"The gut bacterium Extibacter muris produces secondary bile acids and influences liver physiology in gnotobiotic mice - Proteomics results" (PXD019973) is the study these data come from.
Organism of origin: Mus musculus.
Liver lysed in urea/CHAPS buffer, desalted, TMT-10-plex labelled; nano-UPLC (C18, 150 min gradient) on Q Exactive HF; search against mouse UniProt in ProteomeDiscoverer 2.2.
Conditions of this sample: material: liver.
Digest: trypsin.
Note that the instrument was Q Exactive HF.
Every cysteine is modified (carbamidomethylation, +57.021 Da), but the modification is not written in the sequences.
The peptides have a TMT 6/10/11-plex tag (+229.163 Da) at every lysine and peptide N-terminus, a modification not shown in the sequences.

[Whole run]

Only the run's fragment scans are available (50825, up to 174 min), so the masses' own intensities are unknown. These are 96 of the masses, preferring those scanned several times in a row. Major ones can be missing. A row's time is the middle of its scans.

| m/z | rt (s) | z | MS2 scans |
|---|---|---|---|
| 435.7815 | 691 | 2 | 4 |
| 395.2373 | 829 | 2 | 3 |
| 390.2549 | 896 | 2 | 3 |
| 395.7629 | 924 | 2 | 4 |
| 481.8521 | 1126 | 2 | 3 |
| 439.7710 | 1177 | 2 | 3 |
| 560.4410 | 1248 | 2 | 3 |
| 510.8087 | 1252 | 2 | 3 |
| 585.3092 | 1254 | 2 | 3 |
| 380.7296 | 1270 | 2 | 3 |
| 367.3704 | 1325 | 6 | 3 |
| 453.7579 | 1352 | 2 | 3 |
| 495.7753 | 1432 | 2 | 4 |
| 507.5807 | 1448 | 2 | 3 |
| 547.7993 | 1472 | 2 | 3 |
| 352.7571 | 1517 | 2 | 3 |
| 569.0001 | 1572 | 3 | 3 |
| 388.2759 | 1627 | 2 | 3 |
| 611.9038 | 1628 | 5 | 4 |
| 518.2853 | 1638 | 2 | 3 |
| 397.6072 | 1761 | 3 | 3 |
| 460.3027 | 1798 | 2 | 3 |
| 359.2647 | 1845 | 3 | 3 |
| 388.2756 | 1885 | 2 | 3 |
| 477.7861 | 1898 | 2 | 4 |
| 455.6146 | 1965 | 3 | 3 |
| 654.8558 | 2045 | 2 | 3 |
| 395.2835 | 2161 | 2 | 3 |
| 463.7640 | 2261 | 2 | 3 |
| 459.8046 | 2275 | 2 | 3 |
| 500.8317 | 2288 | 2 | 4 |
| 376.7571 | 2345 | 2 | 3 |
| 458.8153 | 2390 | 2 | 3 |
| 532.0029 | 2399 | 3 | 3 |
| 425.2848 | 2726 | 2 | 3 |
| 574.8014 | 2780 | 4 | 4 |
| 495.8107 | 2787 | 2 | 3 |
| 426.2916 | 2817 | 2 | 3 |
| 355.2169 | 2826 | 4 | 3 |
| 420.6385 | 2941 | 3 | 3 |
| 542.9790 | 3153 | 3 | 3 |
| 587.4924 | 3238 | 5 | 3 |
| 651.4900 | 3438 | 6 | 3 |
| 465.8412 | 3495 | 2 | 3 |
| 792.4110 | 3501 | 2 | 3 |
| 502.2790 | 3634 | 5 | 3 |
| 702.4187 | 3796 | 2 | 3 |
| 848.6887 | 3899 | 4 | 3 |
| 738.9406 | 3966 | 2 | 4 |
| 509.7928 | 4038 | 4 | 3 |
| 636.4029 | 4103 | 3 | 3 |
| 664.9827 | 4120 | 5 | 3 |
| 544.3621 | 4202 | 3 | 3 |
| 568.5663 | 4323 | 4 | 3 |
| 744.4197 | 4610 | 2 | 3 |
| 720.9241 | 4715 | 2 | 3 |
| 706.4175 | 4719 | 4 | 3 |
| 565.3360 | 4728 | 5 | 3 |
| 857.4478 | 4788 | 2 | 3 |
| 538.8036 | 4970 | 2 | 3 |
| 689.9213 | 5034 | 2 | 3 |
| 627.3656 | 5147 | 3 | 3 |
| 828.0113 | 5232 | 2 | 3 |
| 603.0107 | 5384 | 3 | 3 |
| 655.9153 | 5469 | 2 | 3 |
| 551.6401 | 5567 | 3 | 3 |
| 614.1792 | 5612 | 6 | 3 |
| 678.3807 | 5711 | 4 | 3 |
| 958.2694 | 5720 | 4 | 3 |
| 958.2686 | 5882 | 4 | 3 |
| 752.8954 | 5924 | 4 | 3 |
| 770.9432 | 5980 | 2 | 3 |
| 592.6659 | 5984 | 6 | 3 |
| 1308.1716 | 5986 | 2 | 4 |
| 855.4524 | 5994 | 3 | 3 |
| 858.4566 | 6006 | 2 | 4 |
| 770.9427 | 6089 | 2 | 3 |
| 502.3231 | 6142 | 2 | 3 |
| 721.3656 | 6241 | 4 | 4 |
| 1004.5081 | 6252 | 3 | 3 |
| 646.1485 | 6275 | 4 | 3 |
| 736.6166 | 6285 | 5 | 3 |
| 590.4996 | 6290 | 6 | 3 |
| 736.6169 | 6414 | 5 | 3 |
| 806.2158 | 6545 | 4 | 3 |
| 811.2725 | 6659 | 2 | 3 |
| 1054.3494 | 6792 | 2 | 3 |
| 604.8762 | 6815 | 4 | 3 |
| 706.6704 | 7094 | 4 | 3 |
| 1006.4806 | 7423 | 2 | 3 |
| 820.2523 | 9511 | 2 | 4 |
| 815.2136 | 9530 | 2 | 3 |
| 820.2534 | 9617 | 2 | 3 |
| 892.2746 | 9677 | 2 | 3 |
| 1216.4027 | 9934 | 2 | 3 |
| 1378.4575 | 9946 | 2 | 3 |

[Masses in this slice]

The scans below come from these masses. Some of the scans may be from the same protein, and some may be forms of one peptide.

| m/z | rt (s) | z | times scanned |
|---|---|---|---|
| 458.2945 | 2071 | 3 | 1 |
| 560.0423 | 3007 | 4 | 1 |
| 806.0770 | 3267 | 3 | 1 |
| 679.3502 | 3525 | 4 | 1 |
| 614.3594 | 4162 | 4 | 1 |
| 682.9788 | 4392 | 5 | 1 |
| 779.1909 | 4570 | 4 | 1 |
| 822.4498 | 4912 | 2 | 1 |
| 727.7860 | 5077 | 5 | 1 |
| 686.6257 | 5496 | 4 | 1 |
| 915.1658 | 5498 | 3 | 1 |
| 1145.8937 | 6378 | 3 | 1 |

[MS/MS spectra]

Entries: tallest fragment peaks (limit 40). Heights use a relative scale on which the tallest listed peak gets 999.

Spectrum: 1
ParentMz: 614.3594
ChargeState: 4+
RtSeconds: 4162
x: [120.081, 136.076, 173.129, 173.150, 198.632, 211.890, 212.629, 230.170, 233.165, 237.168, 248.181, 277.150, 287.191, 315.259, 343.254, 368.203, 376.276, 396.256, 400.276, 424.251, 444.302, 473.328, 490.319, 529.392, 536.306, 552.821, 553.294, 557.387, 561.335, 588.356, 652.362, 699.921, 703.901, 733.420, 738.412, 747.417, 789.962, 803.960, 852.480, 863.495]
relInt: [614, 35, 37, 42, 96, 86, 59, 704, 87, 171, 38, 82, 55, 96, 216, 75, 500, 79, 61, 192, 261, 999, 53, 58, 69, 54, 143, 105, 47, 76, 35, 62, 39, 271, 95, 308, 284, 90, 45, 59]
Assignment: GHEVTVLRPSTSIFLDPK
Certainty: near certain, 99%
Runners-up: n/a
Protein: UDP-glucuronosyltransferase (Ugt2b36, Q3UEP4)
Ions assigned: y1 = 376.276 | y2 = 473.328 | y2(2+) = 237.168 | y3 = 588.356 | b1 = 287.191 | b2 = 424.251 | b2(2+) = 212.629 | b3 = 553.294 | b3(2+) = 277.150 | b4 = 652.362 | b6 = 852.480 | b8(2+) = 561.335 | b11(2+) = 703.901 | b12(2+) = 747.417 | b13(2+) = 803.960 | b13(3+) = 536.306 | b5-18(2+) = 368.203 | b8-17(2+) = 552.821 | b12-18(2+) = 738.412 | a2 = 396.256 | imm F = 120.081 | intact tag = 230.170

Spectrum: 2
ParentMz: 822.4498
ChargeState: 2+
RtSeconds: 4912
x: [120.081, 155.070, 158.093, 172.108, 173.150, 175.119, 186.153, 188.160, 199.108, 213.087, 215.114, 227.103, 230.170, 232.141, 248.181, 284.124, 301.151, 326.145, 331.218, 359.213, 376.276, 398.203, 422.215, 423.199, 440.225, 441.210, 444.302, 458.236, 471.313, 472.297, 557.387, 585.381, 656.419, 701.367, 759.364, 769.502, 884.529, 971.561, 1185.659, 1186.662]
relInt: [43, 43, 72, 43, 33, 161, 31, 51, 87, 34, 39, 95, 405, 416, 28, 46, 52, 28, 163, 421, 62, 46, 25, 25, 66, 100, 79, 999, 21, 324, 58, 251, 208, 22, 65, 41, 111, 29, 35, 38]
Assignment: no peptide assigned
Some peaks fit a peptide that may have been co-isolated: ELLALDSVDPEGR/2 at m/z 821.95, with y1 = 175.119 | y2 = 232.141 | y4 = 458.236 | b2 = 472.297 | b3 = 585.381 | b4 = 656.419 | y7 = 759.364 | b5 = 769.502 | b6 = 884.529 | b7 = 971.561 | b9 = 1185.659

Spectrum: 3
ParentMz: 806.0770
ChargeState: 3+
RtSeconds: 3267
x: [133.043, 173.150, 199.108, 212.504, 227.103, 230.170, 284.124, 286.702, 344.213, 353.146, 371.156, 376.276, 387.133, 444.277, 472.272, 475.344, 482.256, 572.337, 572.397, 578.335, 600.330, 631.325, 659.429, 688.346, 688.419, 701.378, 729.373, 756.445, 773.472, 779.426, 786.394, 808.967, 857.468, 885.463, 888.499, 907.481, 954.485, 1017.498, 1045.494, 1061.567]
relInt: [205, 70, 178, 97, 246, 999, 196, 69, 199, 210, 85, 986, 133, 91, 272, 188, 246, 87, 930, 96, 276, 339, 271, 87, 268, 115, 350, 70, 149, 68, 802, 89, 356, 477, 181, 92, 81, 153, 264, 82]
Assignment: NQQEGVCPEGSIDNSPVK
Certainty: near certain, 99%
Runners-up: n/a
Protein: Serotransferrin (Tf, Q921I1)
Ions assigned: y1 = 376.276 | y2 = 475.344 | y3 = 572.397 | y3(2+) = 286.702 | y4 = 659.429 | y5 = 773.472 | y6 = 888.499 | b1 = 344.213 | b2 = 472.272 | b3 = 600.330 | b4 = 729.373 | b5 = 786.394 | b6 = 885.463 | b7 = 1045.494 | y5-17 = 756.445 | a2 = 444.277 | a3 = 572.337 | a4 = 701.378 | a6 = 857.468 | a7 = 1017.498 | PE-28 internal = 199.108 | PE internal = 227.103 | PEG internal = 284.124 | PEGS internal = 371.156 | CPE internal = 387.133 | imm C(cam) = 133.043 | intact tag = 230.170

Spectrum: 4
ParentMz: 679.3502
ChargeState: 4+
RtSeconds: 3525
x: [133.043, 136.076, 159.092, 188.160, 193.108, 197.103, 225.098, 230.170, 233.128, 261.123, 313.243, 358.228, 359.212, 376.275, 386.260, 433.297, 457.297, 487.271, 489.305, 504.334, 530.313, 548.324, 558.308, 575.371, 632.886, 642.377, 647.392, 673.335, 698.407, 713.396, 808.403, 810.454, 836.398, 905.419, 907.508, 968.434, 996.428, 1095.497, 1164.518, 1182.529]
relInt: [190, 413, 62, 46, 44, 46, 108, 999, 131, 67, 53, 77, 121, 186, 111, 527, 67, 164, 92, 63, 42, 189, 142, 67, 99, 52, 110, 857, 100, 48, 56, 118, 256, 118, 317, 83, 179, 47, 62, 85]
Assignment: EQADYCVSHMKPYVDGK
Certainty: near certain, 99%
Runners-up: n/a
Protein: Spectrin alpha chain, non-erythrocytic 1 (Sptan1, P16546)
Ions assigned: y1 = 376.275 | y2 = 433.297 | y3 = 548.324 | y4 = 647.392 | y5 = 810.454 | y6 = 907.508 | y7(2+) = 632.886 | y8(2+) = 698.407 | b1 = 359.212 | b2 = 487.271 | b3 = 558.308 | b4 = 673.335 | b5 = 836.398 | b6 = 996.428 | b7 = 1095.497 | b8 = 1182.529 | b8-18 = 1164.518 | a3 = 530.313 | a5 = 808.403 | a6 = 968.434 | SH-28 internal = 197.103 | SH internal = 225.098 | PY-28 internal = 233.128 | PY internal = 261.123 | MK internal = 489.305 | SHMK internal = 713.396 | imm C(cam) = 133.043 | imm Y = 136.076 | intact tag = 230.170

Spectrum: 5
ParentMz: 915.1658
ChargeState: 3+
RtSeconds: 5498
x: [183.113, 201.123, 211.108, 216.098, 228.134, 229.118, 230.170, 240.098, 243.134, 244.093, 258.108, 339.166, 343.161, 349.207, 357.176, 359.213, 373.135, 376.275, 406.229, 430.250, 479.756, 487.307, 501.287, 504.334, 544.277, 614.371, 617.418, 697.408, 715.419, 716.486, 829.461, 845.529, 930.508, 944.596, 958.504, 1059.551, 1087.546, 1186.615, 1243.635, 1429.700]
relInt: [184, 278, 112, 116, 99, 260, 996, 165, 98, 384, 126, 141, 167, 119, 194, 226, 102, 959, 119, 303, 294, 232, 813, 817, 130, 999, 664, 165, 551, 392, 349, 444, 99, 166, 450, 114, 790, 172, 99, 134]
Assignment: EAALTNEEVGADLEQVEVLQK
Certainty: near certain, 99%
Runners-up: n/a
Protein: Spectrin alpha chain, non-erythrocytic 1 (Sptan1, P16546)
Ions assigned: y1 = 376.275 | y2 = 504.334 | y3 = 617.418 | y4 = 716.486 | y5 = 845.529 | y6 = 944.596 | b1 = 359.213 | b2 = 430.250 | b3 = 501.287 | b4 = 614.371 | b5 = 715.419 | b6 = 829.461 | b7 = 958.504 | b8 = 1087.546 | b9 = 1186.615 | b10 = 1243.635 | b12 = 1429.700 | y2-17 = 487.307 | b5-18 = 697.408 | a7 = 930.508 | a8 = 1059.551 | EV-28 internal = 201.123 | EV-18 internal = 211.108 | TN internal = 216.098 | QV internal = 228.134 | EV internal = 229.118 | EQ-18 internal = 240.098 | LE internal = 243.134 | NE internal = 244.093 | EQ internal = 258.108 | EQV-18 internal = 339.166 | VGAD internal = 343.161 | EQV internal = 357.176 | NEE internal = 373.135 | intact tag = 230.170

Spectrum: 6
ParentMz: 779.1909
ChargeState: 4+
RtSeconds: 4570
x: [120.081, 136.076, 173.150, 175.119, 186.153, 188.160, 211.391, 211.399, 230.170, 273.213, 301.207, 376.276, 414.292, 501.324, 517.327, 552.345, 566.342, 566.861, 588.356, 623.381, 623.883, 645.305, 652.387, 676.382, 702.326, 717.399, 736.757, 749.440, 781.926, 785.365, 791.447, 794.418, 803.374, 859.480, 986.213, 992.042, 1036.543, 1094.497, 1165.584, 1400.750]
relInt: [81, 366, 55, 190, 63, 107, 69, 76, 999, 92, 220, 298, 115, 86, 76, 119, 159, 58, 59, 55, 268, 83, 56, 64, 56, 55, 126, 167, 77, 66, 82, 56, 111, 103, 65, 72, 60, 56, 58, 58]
Assignment: ALSSEGKPYVTKEELYQNLTR
Certainty: near certain, 99%
Runners-up: n/a
Protein: Spectrin alpha chain, non-erythrocytic 1 (Sptan1, P16546)
Ions assigned: y1 = 175.119 | y6 = 794.418 | y8 = 1036.543 | y9 = 1165.584 | y14(2+) = 992.042 | b1 = 301.207 | b2 = 414.292 | b3 = 501.324 | b4 = 588.356 | b5 = 717.399 | b7(2+) = 566.342 | a1 = 273.213 | imm Y = 136.076 | intact tag = 230.170

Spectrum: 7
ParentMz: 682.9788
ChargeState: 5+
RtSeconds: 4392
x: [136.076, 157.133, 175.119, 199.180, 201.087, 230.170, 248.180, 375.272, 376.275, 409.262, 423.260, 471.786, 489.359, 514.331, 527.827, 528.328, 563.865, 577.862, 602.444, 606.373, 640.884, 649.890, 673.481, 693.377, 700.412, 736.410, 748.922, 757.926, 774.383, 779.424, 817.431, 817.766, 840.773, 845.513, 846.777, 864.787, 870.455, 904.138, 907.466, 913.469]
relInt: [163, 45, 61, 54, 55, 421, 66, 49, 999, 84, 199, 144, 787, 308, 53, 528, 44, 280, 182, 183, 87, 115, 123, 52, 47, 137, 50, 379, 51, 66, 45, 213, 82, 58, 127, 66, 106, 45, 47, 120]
Assignment: EKEPIVGSTDYGKDEDSAEALLK
Certainty: near certain, 99%
Runners-up: n/a
Protein: Spectrin alpha chain, non-erythrocytic 1 (Sptan1, P16546)
Ions assigned: y1 = 376.275 | y2 = 489.359 | y3 = 602.444 | y4 = 673.481 | b3 = 845.513 | b3(2+) = 423.260 | b4(2+) = 471.786 | b5(2+) = 528.328 | b6(2+) = 577.862 | b7(2+) = 606.373 | b8(2+) = 649.890 | b9(2+) = 700.412 | b10(2+) = 757.926 | b14(3+) = 736.410 | b15(3+) = 779.424 | b16(3+) = 817.766 | b17(3+) = 846.777 | b18(3+) = 870.455 | b19(3+) = 913.469 | b8-18(2+) = 640.884 | b10-18(2+) = 748.922 | AE internal = 201.087 | DYGK internal = 693.377 | imm Y = 136.076 | intact tag = 230.170

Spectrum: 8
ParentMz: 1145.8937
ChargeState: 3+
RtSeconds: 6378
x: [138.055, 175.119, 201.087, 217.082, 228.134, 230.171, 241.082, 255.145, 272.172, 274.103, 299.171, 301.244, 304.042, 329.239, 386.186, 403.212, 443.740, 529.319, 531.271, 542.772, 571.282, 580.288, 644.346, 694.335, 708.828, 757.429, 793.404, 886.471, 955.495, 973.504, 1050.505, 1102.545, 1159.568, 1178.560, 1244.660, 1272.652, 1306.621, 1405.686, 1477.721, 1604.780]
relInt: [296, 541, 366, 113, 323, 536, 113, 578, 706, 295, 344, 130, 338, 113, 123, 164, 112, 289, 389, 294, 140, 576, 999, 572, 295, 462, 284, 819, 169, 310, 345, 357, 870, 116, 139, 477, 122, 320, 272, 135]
Assignment: VAEDLESEGLMAEEVQAVQQQEVYGAMPR
Certainty: near certain, 99%
Runners-up: n/a
Protein: Spectrin alpha chain, non-erythrocytic 1 (Sptan1, P16546)
Ions assigned: y1 = 175.119 | y2 = 272.172 | y3 = 403.212 | y5 = 531.271 | y6 = 694.335 | y7 = 793.404 | y9 = 1050.505 | y10 = 1178.560 | y11 = 1306.621 | y12 = 1405.686 | y14 = 1604.780 | b1 = 329.239 | b3 = 529.319 | b4 = 644.346 | b5 = 757.429 | b6 = 886.471 | b7 = 973.504 | b8 = 1102.545 | b9 = 1159.568 | b10 = 1272.652 | y2-17 = 255.145 | y3-17 = 386.186 | b7-18 = 955.495 | a1 = 301.244 | a10 = 1244.660 | AE internal = 201.087 | ES internal = 217.082 | VQ internal = 228.134 | SEG internal = 274.103 | VQA internal = 299.171 | intact tag = 230.171

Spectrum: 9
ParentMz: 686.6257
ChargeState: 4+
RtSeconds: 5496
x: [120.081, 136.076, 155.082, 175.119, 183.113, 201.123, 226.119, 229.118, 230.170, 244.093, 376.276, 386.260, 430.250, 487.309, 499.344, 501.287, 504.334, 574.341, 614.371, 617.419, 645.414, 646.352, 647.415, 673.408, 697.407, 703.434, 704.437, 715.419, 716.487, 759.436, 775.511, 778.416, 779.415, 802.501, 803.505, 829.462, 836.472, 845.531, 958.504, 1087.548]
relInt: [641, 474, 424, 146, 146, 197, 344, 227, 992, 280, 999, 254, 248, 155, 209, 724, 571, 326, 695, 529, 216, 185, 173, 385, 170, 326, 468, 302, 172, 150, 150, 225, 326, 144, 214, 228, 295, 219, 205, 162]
Same neutral mass as scan 5, in a different charge state and at about the same time. Shared peaks include scan 5's b6, b7, b8, y1, y2, y3, y4 and y5.
Assignment: EAALTNEEVGADLEQVEVLQK
Certainty: near certain, 99%
Runners-up: n/a
Protein: Spectrin alpha chain, non-erythrocytic 1 (Sptan1, P16546)
Ions assigned: y1 = 376.276 | y2 = 504.334 | y3 = 617.419 | y4 = 716.487 | y5 = 845.531 | b2 = 430.250 | b3 = 501.287 | b4 = 614.371 | b5 = 715.419 | b6 = 829.462 | b7 = 958.504 | b8 = 1087.548 | y2-17 = 487.309 | b5-18 = 697.407 | EV-28 internal = 201.123 | EV internal = 229.118 | NE internal = 244.093 | intact tag = 230.170

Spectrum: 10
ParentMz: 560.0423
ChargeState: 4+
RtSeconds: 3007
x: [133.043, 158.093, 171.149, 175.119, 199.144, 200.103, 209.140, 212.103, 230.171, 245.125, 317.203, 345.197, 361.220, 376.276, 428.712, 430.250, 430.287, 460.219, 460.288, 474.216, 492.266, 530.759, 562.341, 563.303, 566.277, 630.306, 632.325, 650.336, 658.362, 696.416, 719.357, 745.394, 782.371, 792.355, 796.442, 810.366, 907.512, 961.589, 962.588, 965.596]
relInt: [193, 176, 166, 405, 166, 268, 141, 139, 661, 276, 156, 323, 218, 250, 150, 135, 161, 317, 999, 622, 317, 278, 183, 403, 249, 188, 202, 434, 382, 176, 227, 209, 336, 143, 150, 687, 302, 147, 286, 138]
Assignment: DFASCHLAQAPNHVVVSR
Certainty: near certain, 99%
Runners-up: n/a
Protein: Serotransferrin (Tf, Q921I1)
Ions assigned: y1 = 175.119 | y3 = 361.220 | y4 = 460.288 | y6 = 696.416 | y8 = 907.512 | b1 = 345.197 | b2 = 492.266 | b3 = 563.303 | b4 = 650.336 | b5 = 810.366 | b6(2+) = 474.216 | b7(2+) = 530.759 | b8(2+) = 566.277 | b9(2+) = 630.306 | y1-17 = 158.093 | y2-17 = 245.125 | b4-18 = 632.325 | b5-18 = 792.355 | a1 = 317.203 | a5 = 782.371 | VV-28 internal = 171.149 | VV internal = 199.144 | AQ internal = 200.103 | PN internal = 212.103 | imm C(cam) = 133.043 | intact tag = 230.171

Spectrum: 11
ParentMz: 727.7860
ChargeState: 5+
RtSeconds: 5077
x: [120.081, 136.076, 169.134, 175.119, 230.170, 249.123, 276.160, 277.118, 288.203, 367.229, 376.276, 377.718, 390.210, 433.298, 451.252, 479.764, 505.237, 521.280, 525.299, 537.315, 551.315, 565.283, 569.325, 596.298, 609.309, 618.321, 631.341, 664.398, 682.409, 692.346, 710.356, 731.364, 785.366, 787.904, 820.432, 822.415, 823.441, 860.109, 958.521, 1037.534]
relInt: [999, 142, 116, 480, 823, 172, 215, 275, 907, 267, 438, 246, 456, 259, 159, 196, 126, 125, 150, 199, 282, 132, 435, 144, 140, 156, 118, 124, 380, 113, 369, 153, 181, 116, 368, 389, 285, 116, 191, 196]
Assignment: HTTIFEVLPEKADRDQYELLCLDNTR
Certainty: very likely, 90%
Runners-up: n/a
Protein: Serotransferrin (Tf, Q921I1)
Ions assigned: y1 = 175.119 | y3 = 390.210 | y4 = 505.237 | y5 = 618.321 | y18(3+) = 822.415 | y19(3+) = 860.109 | b1 = 367.229 | b3 = 569.325 | b4 = 682.409 | b6 = 958.521 | b6(2+) = 479.764 | b3-18 = 551.315 | b3-18(2+) = 276.160 | b4-18 = 664.398 | FE-28 internal = 249.123 | FE internal = 277.118 | imm F = 120.081 | imm Y = 136.076 | intact tag = 230.170

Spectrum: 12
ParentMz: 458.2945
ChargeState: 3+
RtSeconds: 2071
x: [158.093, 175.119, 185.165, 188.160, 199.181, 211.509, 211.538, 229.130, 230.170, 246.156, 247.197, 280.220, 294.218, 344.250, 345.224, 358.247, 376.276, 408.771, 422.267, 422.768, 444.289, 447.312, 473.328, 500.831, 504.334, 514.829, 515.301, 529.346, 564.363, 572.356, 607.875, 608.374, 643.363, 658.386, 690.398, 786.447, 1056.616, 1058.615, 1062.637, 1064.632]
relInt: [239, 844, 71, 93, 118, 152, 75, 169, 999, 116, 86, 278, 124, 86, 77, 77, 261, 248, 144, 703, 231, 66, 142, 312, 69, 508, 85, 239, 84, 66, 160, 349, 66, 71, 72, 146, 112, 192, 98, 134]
Assignment: KQEALVAR
Certainty: near certain, 99%
Runners-up: n/a
Protein: Spectrin alpha chain, non-erythrocytic 1 (Sptan1, P16546)
Ions assigned: y1 = 175.119 | y2 = 246.156 | y3 = 345.224 | y5 = 529.346 | y6 = 658.386 | y7 = 786.447 | b1(2+) = 294.218 | b2(2+) = 358.247 | b3(2+) = 422.768 | b5(2+) = 514.829 | b6(2+) = 564.363 | y1-17 = 158.093 | y2-17 = 229.130 | intact tag = 230.170

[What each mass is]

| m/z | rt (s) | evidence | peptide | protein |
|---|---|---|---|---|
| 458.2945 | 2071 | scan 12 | KQEALVAR | Sptan1 |
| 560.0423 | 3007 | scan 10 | DFASCHLAQAPNHVVVSR | Tf |
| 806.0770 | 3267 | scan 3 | NQQEGVCPEGSIDNSPVK | Tf |
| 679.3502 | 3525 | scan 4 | EQADYCVSHMKPYVDGK | Sptan1 |
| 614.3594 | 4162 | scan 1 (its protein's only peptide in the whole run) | GHEVTVLRPSTSIFLDPK | Ugt2b36 (rests on one peptide) |
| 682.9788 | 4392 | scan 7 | EKEPIVGSTDYGKDEDSAEALLK | Sptan1 |
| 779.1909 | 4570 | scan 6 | ALSSEGKPYVTKEELYQNLTR | Sptan1 |
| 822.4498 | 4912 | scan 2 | unassigned | - |
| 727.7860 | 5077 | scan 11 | HTTIFEVLPEKADRDQYELLCLDNTR | Tf |
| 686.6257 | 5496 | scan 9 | EAALTNEEVGADLEQVEVLQK | Sptan1 |
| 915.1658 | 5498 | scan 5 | EAALTNEEVGADLEQVEVLQK | Sptan1 |
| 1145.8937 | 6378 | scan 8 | VAEDLESEGLMAEEVQAVQQQEVYGAMPR | Sptan1 |

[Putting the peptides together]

- Scans 3, 10 and 11: 3 peptides of Serotransferrin (Tf, Q921I1). These scans cover residues 226-251, 344-361 and 593-610 of its 697 residues.
- Scans 4, 5, 6, 7, 8, 9 and 12: 6 peptides of Spectrin alpha chain, non-erythrocytic 1 (Sptan1, P16546). These scans cover residues 758-765, 908-930, 1111-1131, 1153-1181 and 2415-2452 of its 2472 residues.